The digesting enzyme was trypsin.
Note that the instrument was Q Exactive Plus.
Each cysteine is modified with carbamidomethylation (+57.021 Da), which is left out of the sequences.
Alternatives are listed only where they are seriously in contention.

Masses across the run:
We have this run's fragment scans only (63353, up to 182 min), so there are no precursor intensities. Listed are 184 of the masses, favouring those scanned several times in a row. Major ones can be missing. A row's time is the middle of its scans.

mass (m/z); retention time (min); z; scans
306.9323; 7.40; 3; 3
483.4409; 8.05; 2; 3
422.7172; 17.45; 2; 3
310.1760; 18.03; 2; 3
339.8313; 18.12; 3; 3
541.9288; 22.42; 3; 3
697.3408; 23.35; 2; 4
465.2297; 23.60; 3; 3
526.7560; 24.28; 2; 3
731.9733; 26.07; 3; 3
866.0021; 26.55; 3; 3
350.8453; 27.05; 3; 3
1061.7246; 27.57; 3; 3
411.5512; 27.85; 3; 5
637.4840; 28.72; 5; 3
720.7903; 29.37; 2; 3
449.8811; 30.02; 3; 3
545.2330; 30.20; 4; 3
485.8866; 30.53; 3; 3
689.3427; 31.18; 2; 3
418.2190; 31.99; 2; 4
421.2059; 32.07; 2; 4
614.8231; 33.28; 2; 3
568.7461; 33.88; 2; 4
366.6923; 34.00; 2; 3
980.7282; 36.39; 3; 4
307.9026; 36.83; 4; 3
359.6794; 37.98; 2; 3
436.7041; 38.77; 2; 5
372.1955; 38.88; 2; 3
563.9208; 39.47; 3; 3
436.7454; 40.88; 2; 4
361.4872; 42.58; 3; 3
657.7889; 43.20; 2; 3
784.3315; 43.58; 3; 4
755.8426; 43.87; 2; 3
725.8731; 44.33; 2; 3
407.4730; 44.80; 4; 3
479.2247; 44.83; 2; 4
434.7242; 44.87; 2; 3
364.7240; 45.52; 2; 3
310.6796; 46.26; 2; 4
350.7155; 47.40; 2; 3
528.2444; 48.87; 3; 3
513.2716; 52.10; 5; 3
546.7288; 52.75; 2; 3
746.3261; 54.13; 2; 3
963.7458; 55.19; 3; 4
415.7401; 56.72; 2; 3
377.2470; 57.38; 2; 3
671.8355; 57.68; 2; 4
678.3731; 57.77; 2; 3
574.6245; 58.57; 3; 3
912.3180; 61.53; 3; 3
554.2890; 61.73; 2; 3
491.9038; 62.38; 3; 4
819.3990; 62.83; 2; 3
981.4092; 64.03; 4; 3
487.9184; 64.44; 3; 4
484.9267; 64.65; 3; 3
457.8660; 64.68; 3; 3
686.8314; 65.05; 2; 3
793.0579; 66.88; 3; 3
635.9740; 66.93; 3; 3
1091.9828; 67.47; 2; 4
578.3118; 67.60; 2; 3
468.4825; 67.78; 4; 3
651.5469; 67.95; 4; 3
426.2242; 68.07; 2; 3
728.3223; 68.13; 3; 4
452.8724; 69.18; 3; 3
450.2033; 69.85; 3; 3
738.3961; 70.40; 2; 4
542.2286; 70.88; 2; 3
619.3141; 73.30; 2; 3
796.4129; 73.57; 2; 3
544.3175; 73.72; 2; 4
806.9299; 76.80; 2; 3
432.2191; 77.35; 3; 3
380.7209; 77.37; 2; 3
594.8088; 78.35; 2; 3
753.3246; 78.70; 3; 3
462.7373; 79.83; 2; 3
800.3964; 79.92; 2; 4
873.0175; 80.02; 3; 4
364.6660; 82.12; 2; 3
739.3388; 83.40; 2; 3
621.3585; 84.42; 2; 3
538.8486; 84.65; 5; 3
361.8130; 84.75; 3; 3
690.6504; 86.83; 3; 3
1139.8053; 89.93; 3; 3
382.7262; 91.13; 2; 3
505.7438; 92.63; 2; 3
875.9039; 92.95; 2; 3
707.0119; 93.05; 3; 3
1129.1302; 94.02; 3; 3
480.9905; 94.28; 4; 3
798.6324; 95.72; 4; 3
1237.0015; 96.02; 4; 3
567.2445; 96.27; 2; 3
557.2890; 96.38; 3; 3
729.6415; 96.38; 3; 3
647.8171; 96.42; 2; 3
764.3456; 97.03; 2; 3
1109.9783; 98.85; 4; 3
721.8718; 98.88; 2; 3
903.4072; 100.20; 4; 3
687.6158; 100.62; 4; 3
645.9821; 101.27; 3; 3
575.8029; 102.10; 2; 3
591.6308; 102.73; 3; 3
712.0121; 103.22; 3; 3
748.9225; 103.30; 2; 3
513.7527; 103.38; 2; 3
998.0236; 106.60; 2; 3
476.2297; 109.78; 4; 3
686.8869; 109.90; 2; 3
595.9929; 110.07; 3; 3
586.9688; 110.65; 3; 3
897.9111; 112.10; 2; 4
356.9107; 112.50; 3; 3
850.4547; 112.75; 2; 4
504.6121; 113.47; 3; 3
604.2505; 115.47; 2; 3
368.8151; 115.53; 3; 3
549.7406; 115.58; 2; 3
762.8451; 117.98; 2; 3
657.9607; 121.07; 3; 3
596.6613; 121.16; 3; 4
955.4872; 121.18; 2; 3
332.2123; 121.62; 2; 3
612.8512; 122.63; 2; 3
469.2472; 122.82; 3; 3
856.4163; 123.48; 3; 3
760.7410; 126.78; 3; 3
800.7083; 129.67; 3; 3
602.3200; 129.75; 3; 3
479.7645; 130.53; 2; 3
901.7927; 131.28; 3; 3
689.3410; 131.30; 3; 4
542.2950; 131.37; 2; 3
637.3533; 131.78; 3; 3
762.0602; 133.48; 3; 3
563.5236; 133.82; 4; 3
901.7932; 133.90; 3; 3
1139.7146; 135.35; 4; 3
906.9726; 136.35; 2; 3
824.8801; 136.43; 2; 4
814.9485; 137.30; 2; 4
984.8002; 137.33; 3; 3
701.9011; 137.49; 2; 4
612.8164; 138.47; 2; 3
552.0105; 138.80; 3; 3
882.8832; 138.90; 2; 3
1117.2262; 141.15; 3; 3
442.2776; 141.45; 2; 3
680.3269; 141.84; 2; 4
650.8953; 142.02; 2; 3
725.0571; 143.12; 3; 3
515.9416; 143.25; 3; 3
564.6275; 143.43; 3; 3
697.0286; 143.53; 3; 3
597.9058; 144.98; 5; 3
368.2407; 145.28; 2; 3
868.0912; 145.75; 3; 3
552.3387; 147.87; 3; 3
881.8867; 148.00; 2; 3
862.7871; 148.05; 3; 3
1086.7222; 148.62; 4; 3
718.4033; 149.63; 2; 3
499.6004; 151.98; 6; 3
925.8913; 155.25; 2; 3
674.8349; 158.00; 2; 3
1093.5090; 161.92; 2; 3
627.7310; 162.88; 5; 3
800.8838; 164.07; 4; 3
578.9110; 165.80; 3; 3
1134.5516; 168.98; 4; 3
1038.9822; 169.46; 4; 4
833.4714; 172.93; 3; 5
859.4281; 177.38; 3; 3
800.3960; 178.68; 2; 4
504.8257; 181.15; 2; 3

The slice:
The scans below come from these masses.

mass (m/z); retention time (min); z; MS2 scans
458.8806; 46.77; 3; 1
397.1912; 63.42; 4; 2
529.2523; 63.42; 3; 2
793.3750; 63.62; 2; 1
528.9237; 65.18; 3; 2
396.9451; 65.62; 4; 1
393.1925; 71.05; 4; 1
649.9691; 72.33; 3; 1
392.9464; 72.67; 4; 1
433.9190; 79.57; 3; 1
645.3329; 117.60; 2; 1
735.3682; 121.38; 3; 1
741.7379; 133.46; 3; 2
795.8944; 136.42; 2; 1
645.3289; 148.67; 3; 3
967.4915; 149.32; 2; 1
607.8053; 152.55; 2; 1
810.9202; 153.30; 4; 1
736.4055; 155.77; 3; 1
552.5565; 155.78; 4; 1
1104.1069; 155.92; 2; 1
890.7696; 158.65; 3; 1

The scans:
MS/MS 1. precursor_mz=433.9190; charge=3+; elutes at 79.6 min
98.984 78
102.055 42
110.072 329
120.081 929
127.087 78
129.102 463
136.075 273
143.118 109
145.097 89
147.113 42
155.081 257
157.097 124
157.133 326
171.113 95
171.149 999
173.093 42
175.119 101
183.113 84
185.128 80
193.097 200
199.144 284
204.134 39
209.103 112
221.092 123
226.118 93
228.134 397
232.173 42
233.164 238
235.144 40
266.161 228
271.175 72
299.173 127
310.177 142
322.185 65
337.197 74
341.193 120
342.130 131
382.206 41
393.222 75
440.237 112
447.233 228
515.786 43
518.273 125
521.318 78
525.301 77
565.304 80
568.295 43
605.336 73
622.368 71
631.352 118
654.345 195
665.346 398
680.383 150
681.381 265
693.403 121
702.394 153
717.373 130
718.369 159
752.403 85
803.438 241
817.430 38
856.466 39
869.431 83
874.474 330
Suggested sequence: VVAGVATALAHKY (0.99)
Peak annotations: {"110.072": "immonium H", "136.075": "immonium Y", "171.149": "a2", "199.144": "b2", "228.134": "internal VAG", "299.173": "internal AGVA", "310.177": "y2", "322.185": "internal LAH", "337.197": "internal AHK", "393.222": "y7-H2O 2+", "447.233": "y3", "515.786": "y10 2+", "518.273": "y4", "631.352": "y5", "702.394": "y6", "803.438": "y7", "856.466": "y8-H2O", "874.474": "y8"}

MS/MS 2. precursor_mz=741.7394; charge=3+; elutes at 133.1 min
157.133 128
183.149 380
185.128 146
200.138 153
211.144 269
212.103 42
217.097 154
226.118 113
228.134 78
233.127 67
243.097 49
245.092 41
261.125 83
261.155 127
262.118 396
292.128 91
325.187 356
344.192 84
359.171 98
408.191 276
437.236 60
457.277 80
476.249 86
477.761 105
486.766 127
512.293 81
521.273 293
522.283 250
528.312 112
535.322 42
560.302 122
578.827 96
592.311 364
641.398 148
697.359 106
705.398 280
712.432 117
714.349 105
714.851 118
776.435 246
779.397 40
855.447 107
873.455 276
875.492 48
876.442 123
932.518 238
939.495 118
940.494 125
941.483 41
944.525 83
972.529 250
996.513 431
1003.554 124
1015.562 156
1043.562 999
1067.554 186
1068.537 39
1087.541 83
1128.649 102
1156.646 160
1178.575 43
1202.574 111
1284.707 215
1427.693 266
Suggested sequence: NLQRPYTVAIAGYALALM[Oxidation]NK (0.99)
Peak annotations: {"157.133": "internal AI-CO", "185.128": "internal AI", "200.138": "a2", "228.134": "b2", "233.127": "internal PY-CO", "261.125": "internal PY", "261.155": "y2", "292.128": "internal AGY", "344.192": "y3-CH4SO", "408.191": "y3", "437.236": "b7 2+", "457.277": "y4-CH4SO", "477.761": "b8-H2O 2+", "486.766": "b8 2+", "512.293": "b4", "521.273": "y4", "522.283": "b9 2+", "528.312": "y5-CH4SO", "578.827": "b10 2+", "592.311": "y5", "641.398": "y6-CH4SO", "705.398": "y6", "712.432": "y7-CH4SO", "776.435": "y7", "855.447": "b7-H2O", "873.455": "b7", "875.492": "y8-CH4SO", "932.518": "y9-CH4SO", "939.495": "y8", "940.494": "y8 iso1", "944.525": "a8", "972.529": "b8", "996.513": "y9", "1003.554": "y10-CH4SO", "1015.562": "a9", "1043.562": "b9", "1067.554": "y10", "1128.649": "a10", "1156.646": "b10", "1284.707": "b12"}

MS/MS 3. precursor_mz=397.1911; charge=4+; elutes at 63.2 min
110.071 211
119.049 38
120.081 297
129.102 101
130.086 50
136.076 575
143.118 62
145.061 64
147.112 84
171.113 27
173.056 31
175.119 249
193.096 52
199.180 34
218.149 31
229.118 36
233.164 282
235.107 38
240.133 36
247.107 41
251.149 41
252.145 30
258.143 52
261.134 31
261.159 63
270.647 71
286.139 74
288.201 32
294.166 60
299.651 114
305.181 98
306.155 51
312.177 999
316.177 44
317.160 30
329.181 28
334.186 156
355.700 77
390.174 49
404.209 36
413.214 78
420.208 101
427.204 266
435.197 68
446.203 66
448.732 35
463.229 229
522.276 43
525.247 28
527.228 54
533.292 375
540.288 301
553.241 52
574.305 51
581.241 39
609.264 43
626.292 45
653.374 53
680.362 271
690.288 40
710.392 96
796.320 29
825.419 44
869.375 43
Suggested sequence: M[Oxidation]LHEYAN[Deamidated]GLLDHR (0.85); or MLH[Oxidation]EYAN[Deamidated]GLLDHR (0.15)
Peak annotations (first sequence): {"110.071": "immonium H", "136.076": "immonium Y", "143.118": "internal GL-CO", "145.061": "internal N[Deamidated]G-CO", "171.113": "internal GL", "173.056": "internal N[Deamidated]G", "175.119": "y1", "229.118": "internal LD", "235.107": "internal YA", "251.149": "internal LH", "270.647": "y4 2+", "286.139": "internal N[Deamidated]GL", "294.166": "y2-H2O", "312.177": "y2", "334.186": "b3-CH4SO", "355.700": "y6 2+", "404.209": "y7-H2O 2+", "413.214": "y7 2+", "427.204": "y3", "448.732": "y8 2+", "463.229": "b4-CH4SO", "522.276": "y4-H2O", "527.228": "b4", "540.288": "y4", "626.292": "b5-CH4SO", "653.374": "y5", "690.288": "b5", "710.392": "y6", "825.419": "y7", "869.375": "b8-CH4SO"}

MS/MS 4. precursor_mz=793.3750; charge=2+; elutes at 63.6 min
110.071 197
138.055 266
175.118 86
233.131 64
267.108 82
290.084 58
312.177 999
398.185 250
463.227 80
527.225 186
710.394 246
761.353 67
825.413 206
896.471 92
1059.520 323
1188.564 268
Same neutral mass as scan 3, at another charge and at about the same time. The peaks in common include that scan's b4, y1, y2, y6 and y7.
Suggested sequence: M[Oxidation]LHEYAN[Deamidated]GLLDHR (0.90); or MLH[Oxidation]EYAN[Deamidated]GLLDHR (0.10)
Peak annotations (first sequence): {"110.071": "immonium H", "175.118": "y1", "233.131": "a2", "267.108": "internal HE", "312.177": "y2", "398.185": "b3", "463.227": "b4-CH4SO", "527.225": "b4", "710.394": "y6", "825.413": "y7", "1059.520": "y9", "1188.564": "y10"}

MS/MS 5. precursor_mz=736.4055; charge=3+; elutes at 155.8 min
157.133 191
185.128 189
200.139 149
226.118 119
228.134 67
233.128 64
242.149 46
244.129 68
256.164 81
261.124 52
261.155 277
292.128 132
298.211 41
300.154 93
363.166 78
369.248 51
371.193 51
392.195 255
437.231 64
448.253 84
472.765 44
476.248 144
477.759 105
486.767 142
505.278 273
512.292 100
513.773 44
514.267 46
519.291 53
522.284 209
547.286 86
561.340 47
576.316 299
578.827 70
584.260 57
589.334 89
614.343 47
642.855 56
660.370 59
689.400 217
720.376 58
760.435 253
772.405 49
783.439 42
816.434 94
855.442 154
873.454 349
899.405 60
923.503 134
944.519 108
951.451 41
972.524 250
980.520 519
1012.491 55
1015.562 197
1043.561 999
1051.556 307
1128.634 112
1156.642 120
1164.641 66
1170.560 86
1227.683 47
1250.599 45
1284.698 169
Compared with scan 2, the neutral mass is about 16.00 Da lighter. Recurring here: scan 2's b8, b8 2+, b9, b9 2+, b10, b10 2+, b12 and y2. Moved by the same mass: that scan's y3 to 392.195, y4 to 505.278, y5 to 576.316, y6 to 689.400, y7 to 760.435.
Suggested sequence: NLQRPYTVAIAGYALALMNK (0.99)
Peak annotations: {"157.133": "internal AI-CO", "185.128": "internal AI", "200.139": "a2", "228.134": "b2", "233.128": "internal PY-CO", "242.149": "internal LQ", "244.129": "y2-NH3", "256.164": "internal AIA", "261.124": "internal PY", "261.155": "y2", "292.128": "internal AGY", "298.211": "internal LAL", "363.166": "internal AGYA", "369.248": "internal ALAL", "392.195": "y3", "437.231": "b7 2+", "477.759": "b8-H2O 2+", "486.767": "b8 2+", "505.278": "y4", "512.292": "b4", "513.773": "b9-NH3 2+", "522.284": "b9 2+", "576.316": "y5", "578.827": "b10 2+", "614.343": "b11 2+", "642.855": "b12 2+", "689.400": "y6", "760.435": "y7", "772.405": "b6", "855.442": "b7-H2O", "873.454": "b7", "923.503": "y8", "972.524": "b8", "980.520": "y9", "1015.562": "a9", "1043.561": "b9", "1051.556": "y10", "1156.642": "b10", "1164.641": "y11", "1227.683": "b11", "1284.698": "b12"}

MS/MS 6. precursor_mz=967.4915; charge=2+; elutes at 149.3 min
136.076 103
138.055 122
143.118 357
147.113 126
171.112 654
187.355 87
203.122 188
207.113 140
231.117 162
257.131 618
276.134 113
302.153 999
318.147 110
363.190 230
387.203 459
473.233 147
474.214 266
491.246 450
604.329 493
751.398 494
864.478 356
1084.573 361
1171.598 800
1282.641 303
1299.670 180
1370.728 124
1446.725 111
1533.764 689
Suggested sequence: AVMVSFQSGYLFIQTDK (0.99)
Peak annotations: {"136.076": "immonium Y", "143.118": "a2", "147.113": "y1", "171.112": "b2", "203.122": "internal VM-CO", "231.117": "internal VM", "276.134": "internal FQ", "302.153": "b3", "318.147": "internal MVS", "363.190": "y3", "473.233": "y4-H2O", "474.214": "y4-NH3", "491.246": "y4", "604.329": "y5", "751.398": "y6", "864.478": "y7", "1084.573": "y9", "1171.598": "y10", "1282.641": "y11-NH3", "1446.725": "y12", "1533.764": "y13"}

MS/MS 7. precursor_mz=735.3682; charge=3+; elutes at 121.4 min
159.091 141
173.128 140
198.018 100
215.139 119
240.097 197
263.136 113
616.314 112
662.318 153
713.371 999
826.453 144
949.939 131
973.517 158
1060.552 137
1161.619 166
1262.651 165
Suggested sequence: EQLTNENLTTSFLPANFHK (0.90)
Peak annotations: {"215.139": "internal LT", "240.097": "b2-H2O", "616.314": "y5", "713.371": "y6", "826.453": "y7", "973.517": "y8", "1060.552": "y9", "1161.619": "y10", "1262.651": "y11"}

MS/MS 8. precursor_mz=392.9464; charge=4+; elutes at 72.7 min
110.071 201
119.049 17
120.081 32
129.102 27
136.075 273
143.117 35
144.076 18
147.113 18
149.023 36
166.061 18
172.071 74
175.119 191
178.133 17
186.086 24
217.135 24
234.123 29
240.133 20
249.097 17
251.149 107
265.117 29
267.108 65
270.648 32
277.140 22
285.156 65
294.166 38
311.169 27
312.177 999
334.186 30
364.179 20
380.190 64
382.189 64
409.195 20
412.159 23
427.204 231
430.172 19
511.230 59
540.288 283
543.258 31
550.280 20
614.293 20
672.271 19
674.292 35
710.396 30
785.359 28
Compared with scan 3, the neutral mass is about 16.98 Da lighter. Shared peaks include that scan's y1, y2, y3, y4, y4 2+ and y6.
Suggested sequence: MLHEYANGLLDHR (0.99)
Peak annotations: {"110.071": "immonium H", "136.075": "immonium Y", "144.076": "internal NG-CO", "172.071": "internal NG", "175.119": "y1", "186.086": "internal AN", "217.135": "a2", "249.097": "internal HE-H2O", "251.149": "internal LH", "267.108": "internal HE", "270.648": "y4 2+", "285.156": "internal NGL", "294.166": "y2-H2O", "312.177": "y2", "364.179": "b3-H2O", "380.190": "internal LHE", "382.189": "b3", "409.195": "y3-H2O", "412.159": "internal HEY-H2O", "427.204": "y3", "430.172": "internal HEY", "511.230": "b4", "540.288": "y4", "543.258": "internal LHEY", "674.292": "b5", "710.396": "y6"}

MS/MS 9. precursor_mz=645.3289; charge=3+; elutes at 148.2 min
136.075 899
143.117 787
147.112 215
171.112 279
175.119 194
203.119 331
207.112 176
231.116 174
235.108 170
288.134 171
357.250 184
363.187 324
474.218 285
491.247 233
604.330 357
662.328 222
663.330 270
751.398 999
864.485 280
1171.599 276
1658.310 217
The same neutral mass as scan 6, at another charge. Shared peaks include scan 6's b2, y1, y3, y4, y5, y6, y7 and y10.
Suggested sequence: AVMVSFQSGYLFIQTDK (0.99)
Peak annotations: {"136.075": "immonium Y", "143.117": "a2", "147.112": "y1", "171.112": "b2", "203.119": "internal VM-CO", "207.112": "internal SF-CO", "231.116": "internal VM", "235.108": "internal SF", "363.187": "y3", "474.218": "y4-NH3", "491.247": "y4", "604.330": "y5", "751.398": "y6", "864.485": "y7", "1171.599": "y10"}

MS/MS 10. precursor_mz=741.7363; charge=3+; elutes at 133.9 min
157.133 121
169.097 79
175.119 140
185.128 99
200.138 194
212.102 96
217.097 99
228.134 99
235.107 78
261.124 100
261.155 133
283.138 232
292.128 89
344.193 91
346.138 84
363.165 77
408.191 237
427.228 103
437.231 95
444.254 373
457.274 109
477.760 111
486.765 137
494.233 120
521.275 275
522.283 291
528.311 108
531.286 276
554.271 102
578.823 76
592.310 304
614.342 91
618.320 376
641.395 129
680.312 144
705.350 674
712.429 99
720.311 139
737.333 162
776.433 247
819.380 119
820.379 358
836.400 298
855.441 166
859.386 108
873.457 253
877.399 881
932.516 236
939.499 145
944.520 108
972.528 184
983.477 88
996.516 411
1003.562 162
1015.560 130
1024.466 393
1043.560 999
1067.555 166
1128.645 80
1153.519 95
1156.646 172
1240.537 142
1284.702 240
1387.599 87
Same precursor as scan 2. Shared peaks include that scan's y2, y3, y4, y5, y7, y8, y9 and y10.
Suggested sequence: NLQRPYTVAIAGYALALM[Oxidation]NK (0.99)
Peak annotations: {"200.138": "a2", "228.134": "b2", "261.155": "y2", "292.128": "internal AGY", "344.193": "y3-CH4SO", "363.165": "internal AGYA", "408.191": "y3", "437.231": "b7 2+", "457.274": "y4-CH4SO", "477.760": "b8-H2O 2+", "486.765": "b8 2+", "521.275": "y4", "522.283": "b9 2+", "528.311": "y5-CH4SO", "578.823": "b10 2+", "592.310": "y5", "614.342": "b11 2+", "641.395": "y6-CH4SO", "712.429": "y7-CH4SO", "776.433": "y7", "855.441": "b7-H2O", "873.457": "b7", "932.516": "y9-CH4SO", "939.499": "y8", "972.528": "b8", "996.516": "y9", "1015.560": "a9", "1043.560": "b9", "1067.555": "y10", "1128.645": "a10", "1156.646": "b10", "1284.702": "b12"}

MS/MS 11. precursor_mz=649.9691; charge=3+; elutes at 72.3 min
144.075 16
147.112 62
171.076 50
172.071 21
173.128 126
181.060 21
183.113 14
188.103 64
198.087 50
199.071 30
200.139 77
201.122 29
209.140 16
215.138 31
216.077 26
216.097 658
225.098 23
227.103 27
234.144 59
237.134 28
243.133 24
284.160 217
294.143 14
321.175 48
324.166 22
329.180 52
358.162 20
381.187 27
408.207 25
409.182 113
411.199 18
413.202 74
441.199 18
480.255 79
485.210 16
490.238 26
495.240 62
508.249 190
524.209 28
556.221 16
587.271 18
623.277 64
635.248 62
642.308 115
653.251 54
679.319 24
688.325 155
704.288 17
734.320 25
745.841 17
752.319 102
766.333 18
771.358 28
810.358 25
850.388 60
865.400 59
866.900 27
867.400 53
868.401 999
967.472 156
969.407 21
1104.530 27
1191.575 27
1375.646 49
Suggested sequence: TNIEDPSSHVPEFSSSSK (0.99)
Peak annotations: {"147.112": "y1", "188.103": "a2", "198.087": "b2-H2O", "199.071": "b2-NH3", "209.140": "internal HV-CO", "215.138": "internal IE-CO", "216.097": "b2", "225.098": "internal SH", "227.103": "internal PE", "234.144": "y2", "237.134": "internal HV", "243.133": "internal IE", "321.175": "y3", "324.166": "internal SHV", "329.180": "b3", "358.162": "internal IED", "408.207": "y4", "409.182": "internal PSSH", "411.199": "internal SSHV", "441.199": "b4-NH3", "495.240": "y5", "508.249": "internal PSSHV", "556.221": "b5-NH3", "642.308": "y6", "679.319": "y13-H2O 2+", "688.325": "y13 2+", "745.841": "y14 2+", "771.358": "y7", "810.358": "y15 2+", "850.388": "y8-H2O", "866.900": "y16 2+", "867.400": "y16 2+ iso1", "868.401": "y8", "967.472": "y9", "1104.530": "y10", "1375.646": "y13"}

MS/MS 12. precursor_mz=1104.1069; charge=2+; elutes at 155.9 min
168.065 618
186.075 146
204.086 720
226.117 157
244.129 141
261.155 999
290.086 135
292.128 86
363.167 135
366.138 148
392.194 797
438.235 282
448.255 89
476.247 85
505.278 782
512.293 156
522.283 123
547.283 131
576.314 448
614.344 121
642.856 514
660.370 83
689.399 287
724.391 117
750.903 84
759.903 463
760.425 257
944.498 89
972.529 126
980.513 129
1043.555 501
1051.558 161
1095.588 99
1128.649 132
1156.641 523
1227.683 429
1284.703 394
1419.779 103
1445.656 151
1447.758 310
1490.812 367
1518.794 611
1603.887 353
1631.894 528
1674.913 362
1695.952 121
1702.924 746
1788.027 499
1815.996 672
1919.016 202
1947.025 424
The same neutral mass as scan 5, at another charge and at about the same time. The peaks in common include that scan's y2, y3, y4, y5, y6, y7, y9 and y10.
Suggested sequence: NLQRPYTVAIAGYALALMNK (0.99)
Peak annotations: {"244.129": "y2-NH3", "261.155": "y2", "292.128": "internal AGY", "363.167": "internal AGYA", "392.194": "y3", "505.278": "y4", "512.293": "b4", "576.314": "y5", "614.344": "b11 2+", "642.856": "b12 2+", "689.399": "y6", "724.391": "b13 2+", "750.903": "b14-H2O 2+", "759.903": "b14 2+", "760.425": "y7", "972.529": "b8", "980.513": "y9", "1043.555": "b9", "1051.558": "y10", "1095.588": "parent-NH3 2+", "1128.649": "a10", "1156.641": "b10", "1227.683": "b11", "1284.703": "b12", "1447.758": "b13", "1490.812": "a14", "1518.794": "b14", "1603.887": "a15", "1631.894": "b15", "1702.924": "b16", "1815.996": "b17", "1947.025": "b18"}

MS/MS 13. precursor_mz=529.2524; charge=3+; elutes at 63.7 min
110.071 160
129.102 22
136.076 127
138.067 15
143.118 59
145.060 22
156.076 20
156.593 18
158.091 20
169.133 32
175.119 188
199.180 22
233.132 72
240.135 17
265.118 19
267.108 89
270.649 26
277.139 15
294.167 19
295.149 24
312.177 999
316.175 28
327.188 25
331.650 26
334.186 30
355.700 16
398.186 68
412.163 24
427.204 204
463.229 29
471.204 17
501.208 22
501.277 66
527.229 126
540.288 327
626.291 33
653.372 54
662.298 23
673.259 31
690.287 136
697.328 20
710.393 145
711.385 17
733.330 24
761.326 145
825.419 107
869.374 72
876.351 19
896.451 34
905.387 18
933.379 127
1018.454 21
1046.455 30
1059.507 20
Same neutral mass as scan 3, at another charge. The peaks in common include that scan's y2, y3, y4, y4 2+, y5, y6, y6 2+ and y7.
Suggested sequence: M[Oxidation]LHEYAN[Deamidated]GLLDHR (0.90); or MLH[Oxidation]EYAN[Deamidated]GLLDHR (0.10)
Peak annotations (first sequence): {"110.071": "immonium H", "136.076": "immonium Y", "156.593": "y2 2+", "158.091": "y1-NH3", "175.119": "y1", "233.132": "a2", "267.108": "internal HE", "270.649": "y4 2+", "294.167": "y2-H2O", "295.149": "y2-NH3", "312.177": "y2", "327.188": "y5 2+", "334.186": "b3-CH4SO", "355.700": "y6 2+", "398.186": "b3", "427.204": "y3", "463.229": "b4-CH4SO", "501.208": "internal HEYA", "527.229": "b4", "540.288": "y4", "626.291": "b5-CH4SO", "653.372": "y5", "662.298": "a5", "690.287": "b5", "697.328": "b6-CH4SO", "710.393": "y6", "733.330": "a6", "761.326": "b6", "825.419": "y7", "869.374": "b8-CH4SO", "876.351": "b7", "896.451": "y8", "933.379": "b8", "1046.455": "b9", "1059.507": "y9"}

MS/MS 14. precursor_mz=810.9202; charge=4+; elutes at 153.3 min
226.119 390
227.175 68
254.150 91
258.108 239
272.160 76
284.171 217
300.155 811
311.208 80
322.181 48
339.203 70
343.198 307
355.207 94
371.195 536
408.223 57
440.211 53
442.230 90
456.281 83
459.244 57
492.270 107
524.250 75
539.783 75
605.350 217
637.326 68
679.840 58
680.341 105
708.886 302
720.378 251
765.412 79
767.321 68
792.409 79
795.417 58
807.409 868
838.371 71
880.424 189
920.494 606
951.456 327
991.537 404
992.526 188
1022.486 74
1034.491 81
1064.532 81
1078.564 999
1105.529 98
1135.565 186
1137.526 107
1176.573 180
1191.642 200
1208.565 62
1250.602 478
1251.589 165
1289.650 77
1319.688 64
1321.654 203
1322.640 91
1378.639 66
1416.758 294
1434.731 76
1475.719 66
Suggested sequence: no reliable match

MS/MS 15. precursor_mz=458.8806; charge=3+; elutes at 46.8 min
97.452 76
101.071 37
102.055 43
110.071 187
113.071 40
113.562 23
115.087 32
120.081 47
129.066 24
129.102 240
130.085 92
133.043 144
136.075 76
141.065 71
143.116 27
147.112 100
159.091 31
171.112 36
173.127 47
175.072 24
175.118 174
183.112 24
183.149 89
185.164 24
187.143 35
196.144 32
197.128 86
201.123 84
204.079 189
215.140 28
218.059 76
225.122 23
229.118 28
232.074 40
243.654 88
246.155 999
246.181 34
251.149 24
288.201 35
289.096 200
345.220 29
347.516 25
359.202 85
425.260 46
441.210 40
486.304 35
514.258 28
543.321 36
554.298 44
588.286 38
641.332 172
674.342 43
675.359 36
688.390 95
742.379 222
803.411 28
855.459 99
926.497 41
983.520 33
Suggested sequence: CACGALTSEHIR (0.99)
Peak annotations: {"102.055": "immonium E", "110.071": "immonium H", "133.043": "a1", "175.118": "y1", "204.079": "a2", "232.074": "b2", "288.201": "y2", "289.096": "internal ACG", "425.260": "y3", "554.298": "y4", "641.332": "y5", "742.379": "y6", "855.459": "y7", "926.497": "y8", "983.520": "y9"}

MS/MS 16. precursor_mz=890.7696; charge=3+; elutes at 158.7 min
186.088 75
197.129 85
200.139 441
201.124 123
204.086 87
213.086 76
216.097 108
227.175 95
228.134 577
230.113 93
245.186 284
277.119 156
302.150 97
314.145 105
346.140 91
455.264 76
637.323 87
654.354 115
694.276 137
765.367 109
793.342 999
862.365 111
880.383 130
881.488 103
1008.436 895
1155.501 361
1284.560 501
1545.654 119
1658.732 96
Suggested sequence: DSGRDYVSQFESSSLGQQLNLNLL (0.90)
Peak annotations: {"186.088": "internal GQ", "200.139": "internal LN-CO", "201.124": "internal SL", "216.097": "internal SQ", "227.175": "y2-H2O", "228.134": "internal LN", "245.186": "y2", "277.119": "internal FE", "314.145": "internal GQQ", "455.264": "internal LNLN", "694.276": "b6", "793.342": "b7", "862.365": "b8-H2O", "880.383": "b8", "1008.436": "b9", "1155.501": "b10", "1284.560": "b11", "1545.654": "b14", "1658.732": "b15"}

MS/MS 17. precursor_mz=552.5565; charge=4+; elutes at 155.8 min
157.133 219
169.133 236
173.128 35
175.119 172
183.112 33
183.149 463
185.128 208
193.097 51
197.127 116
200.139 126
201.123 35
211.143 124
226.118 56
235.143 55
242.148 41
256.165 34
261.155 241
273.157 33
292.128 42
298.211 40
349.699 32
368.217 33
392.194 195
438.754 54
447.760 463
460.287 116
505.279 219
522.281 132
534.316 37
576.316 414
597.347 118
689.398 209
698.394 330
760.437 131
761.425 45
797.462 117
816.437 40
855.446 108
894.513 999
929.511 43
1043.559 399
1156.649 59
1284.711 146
The same neutral mass as scan 5, in a different charge state and at about the same time. The peaks in common include scan 5's b10, b12, y2, y3, y4, y5, y6 and y7.
Suggested sequence: NLQRPYTVAIAGYALALMNK (0.99)
Peak annotations: {"157.133": "internal AI-CO", "173.128": "internal TV-CO", "183.112": "internal TV-H2O", "185.128": "internal AI", "200.139": "a2", "201.123": "internal TV", "242.148": "internal LQ", "256.165": "internal AIA", "261.155": "y2", "292.128": "internal AGY", "298.211": "internal LAL", "392.194": "y3", "505.279": "y4", "522.281": "b9 2+", "576.316": "y5", "689.398": "y6", "698.394": "y19 3+", "760.437": "y7", "816.437": "b15 2+", "855.446": "b7-H2O", "1043.559": "b9", "1156.649": "b10", "1284.711": "b12"}

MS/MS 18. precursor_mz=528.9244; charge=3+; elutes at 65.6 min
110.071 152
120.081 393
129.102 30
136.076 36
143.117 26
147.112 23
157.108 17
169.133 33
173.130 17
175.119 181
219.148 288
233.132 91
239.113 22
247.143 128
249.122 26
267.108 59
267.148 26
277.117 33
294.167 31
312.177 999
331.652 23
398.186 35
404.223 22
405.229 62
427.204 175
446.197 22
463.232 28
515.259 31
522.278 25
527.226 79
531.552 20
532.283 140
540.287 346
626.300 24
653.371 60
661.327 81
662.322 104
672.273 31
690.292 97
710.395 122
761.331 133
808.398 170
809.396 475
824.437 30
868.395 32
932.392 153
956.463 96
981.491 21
Relative to scan 3, this peptide measures about 0.98 Da lighter. Shared peaks include scan 3's b4, b5, y1, y2, y3, y4, y5 and y6. Shifted by that mass: scan 3's y7 to 824.437.
Suggested sequence: M[Oxidation]LHEYANGLLDHR (0.99)
Peak annotations: {"110.071": "immonium H", "136.076": "immonium Y", "157.108": "y1-H2O", "175.119": "y1", "233.132": "a2", "239.113": "internal HE-CO", "267.108": "internal HE", "294.167": "y2-H2O", "312.177": "y2", "398.186": "b3", "427.204": "y3", "463.232": "b4-CH4SO", "522.278": "y4-H2O", "527.226": "b4", "540.287": "y4", "653.371": "y5", "672.273": "b5-H2O", "690.292": "b5", "710.395": "y6", "761.331": "b6", "824.437": "y7", "868.395": "b8-CH4SO", "932.392": "b8"}
Probable co-eluting peptide: VFFEQGATR/2 at m/z 527.77, with b2 247.143, y4 404.223, y5 532.283, y6 661.327, y7 808.398

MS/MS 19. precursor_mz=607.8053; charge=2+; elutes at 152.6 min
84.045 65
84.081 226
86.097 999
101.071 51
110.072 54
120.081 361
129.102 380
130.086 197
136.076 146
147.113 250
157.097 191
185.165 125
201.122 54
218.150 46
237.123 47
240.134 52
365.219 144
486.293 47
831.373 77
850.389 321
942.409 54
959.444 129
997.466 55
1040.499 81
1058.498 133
Suggested sequence: not identified

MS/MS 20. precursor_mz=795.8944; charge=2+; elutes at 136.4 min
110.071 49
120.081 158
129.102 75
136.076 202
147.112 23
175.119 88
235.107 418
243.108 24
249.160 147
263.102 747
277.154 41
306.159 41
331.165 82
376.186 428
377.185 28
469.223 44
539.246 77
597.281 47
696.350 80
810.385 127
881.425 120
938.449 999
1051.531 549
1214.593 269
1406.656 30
Suggested sequence: DFLYLGANVQYMR selected as M+1 (0.99)
Peak annotations: {"120.081": "immonium F", "136.076": "immonium Y", "175.119": "y1", "235.107": "a2", "243.108": "internal GAN", "249.160": "internal LY-CO", "263.102": "b2", "277.154": "internal LY", "306.159": "y2", "376.186": "b3", "469.223": "y3", "539.246": "b4", "597.281": "y4", "696.350": "y5", "810.385": "y6", "881.425": "y7", "938.449": "y8", "1051.531": "y9", "1214.593": "y10"}

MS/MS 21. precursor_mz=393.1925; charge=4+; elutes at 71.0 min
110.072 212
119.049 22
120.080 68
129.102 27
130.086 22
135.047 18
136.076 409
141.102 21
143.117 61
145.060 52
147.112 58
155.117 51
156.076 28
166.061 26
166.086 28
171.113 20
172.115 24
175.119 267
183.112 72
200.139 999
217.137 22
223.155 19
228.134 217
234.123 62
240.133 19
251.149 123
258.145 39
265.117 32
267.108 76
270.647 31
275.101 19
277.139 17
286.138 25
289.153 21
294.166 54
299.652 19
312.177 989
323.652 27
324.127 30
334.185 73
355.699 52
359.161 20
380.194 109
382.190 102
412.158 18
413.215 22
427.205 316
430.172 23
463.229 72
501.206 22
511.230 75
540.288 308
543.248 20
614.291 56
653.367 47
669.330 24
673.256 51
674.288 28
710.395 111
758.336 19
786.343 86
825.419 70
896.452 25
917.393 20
Relative to scan 8, this peptide measures about 0.98 Da heavier. The peaks in common include scan 8's b4, b5, y1, y2, y3, y4, y4 2+ and y6.
Suggested sequence: MLHEYAN[Deamidated]GLLDHR (0.99)
Peak annotations: {"110.072": "immonium H", "136.076": "immonium Y", "143.117": "internal GL-CO", "171.113": "internal GL", "175.119": "y1", "217.137": "a2", "223.155": "internal LH-CO", "251.149": "internal LH", "267.108": "internal HE", "270.647": "y4 2+", "286.138": "internal N[Deamidated]GL", "294.166": "y2-H2O", "312.177": "y2", "355.699": "y6 2+", "380.194": "internal LHE", "382.190": "b3", "412.158": "internal HEY-H2O", "413.215": "y7 2+", "427.205": "y3", "430.172": "internal HEY", "501.206": "internal HEYA", "511.230": "b4", "540.288": "y4", "653.367": "y5", "674.288": "b5", "710.395": "y6", "825.419": "y7", "896.452": "y8", "917.393": "b8"}

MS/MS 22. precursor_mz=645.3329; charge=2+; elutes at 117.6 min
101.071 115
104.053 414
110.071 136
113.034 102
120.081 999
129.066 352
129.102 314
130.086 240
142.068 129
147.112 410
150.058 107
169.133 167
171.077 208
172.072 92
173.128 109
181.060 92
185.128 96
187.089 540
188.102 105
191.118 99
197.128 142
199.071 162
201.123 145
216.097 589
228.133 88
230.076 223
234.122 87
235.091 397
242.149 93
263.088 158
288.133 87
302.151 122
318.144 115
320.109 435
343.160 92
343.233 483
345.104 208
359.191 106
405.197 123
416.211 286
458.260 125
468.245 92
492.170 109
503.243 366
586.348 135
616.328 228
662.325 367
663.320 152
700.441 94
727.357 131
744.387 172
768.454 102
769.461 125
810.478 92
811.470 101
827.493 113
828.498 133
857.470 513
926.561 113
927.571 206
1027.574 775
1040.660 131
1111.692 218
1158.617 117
Suggested sequence: MMGLLQLSGPDK (0.99)
Peak annotations: {"101.071": "immonium Q", "104.053": "immonium M", "129.102": "y1-H2O", "130.086": "y1-NH3", "147.112": "y1", "235.091": "a2", "263.088": "b2", "302.151": "internal MGL", "320.109": "b3", "359.191": "y3", "416.211": "y4", "503.243": "y5", "616.328": "y6", "727.357": "y7-NH3", "744.387": "y7", "857.470": "y8", "1027.574": "y10", "1158.617": "y11"}

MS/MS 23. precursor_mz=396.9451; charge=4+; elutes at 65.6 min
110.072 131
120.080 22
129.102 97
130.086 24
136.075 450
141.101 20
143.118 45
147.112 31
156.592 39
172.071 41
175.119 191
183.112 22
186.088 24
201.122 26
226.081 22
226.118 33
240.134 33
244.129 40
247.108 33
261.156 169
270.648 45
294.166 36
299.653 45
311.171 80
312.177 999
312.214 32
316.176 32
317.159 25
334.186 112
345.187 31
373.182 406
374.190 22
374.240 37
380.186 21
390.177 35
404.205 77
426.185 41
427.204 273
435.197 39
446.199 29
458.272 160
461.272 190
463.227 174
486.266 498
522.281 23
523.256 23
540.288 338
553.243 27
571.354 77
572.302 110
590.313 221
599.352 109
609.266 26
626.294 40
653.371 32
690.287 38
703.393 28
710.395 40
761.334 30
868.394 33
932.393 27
The same neutral mass as scan 18, at another charge and at about the same time. The peaks in common include scan 18's b6, b8, y1, y2, y3, y4, y5 and y6.
Suggested sequence: M[Oxidation]LHEYANGLLDHR (0.99)
Peak annotations: {"110.072": "immonium H", "136.075": "immonium Y", "156.592": "y2 2+", "172.071": "internal NG", "175.119": "y1", "186.088": "internal AN", "270.648": "y4 2+", "294.166": "y2-H2O", "312.177": "y2", "334.186": "b3-CH4SO", "404.205": "y7-NH3 2+", "427.204": "y3", "463.227": "b4-CH4SO", "522.281": "y4-H2O", "523.256": "y4-NH3", "540.288": "y4", "626.294": "b5-CH4SO", "653.371": "y5", "690.287": "b5", "710.395": "y6", "761.334": "b6", "868.394": "b8-CH4SO", "932.393": "b8"}
Probable co-eluting peptide: RSELLESLNK/3 at m/z 396.89, with y1 147.112, y2 261.156, b3 373.182, y3 374.240, y4 461.272, b4 486.266, y5 590.313, b5 599.352, y6 703.393

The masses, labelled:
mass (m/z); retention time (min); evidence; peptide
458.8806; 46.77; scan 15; CACGALTSEHIR
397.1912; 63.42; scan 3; M[Oxidation]LHEYAN[Deamidated]GLLDHR (site uncertain)
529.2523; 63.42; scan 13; M[Oxidation]LHEYAN[Deamidated]GLLDHR (site uncertain)
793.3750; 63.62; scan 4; M[Oxidation]LHEYAN[Deamidated]GLLDHR (site uncertain)
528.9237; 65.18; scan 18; M[Oxidation]LHEYANGLLDHR
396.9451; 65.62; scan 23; M[Oxidation]LHEYANGLLDHR
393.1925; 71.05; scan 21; MLHEYAN[Deamidated]GLLDHR
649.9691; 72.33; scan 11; TNIEDPSSHVPEFSSSSK
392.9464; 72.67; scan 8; MLHEYANGLLDHR
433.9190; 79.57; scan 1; VVAGVATALAHKY
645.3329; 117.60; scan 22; MMGLLQLSGPDK
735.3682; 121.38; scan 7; EQLTNENLTTSFLPANFHK
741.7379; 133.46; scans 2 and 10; NLQRPYTVAIAGYALALM[Oxidation]NK
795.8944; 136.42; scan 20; DFLYLGANVQYMR selected as M+1
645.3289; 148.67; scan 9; AVMVSFQSGYLFIQTDK
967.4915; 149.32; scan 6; AVMVSFQSGYLFIQTDK
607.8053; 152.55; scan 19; not assigned
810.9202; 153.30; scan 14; not assigned
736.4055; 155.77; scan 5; NLQRPYTVAIAGYALALMNK
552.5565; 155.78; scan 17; NLQRPYTVAIAGYALALMNK
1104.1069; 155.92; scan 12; NLQRPYTVAIAGYALALMNK
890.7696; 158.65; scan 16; DSGRDYVSQFESSSLGQQLNLNLL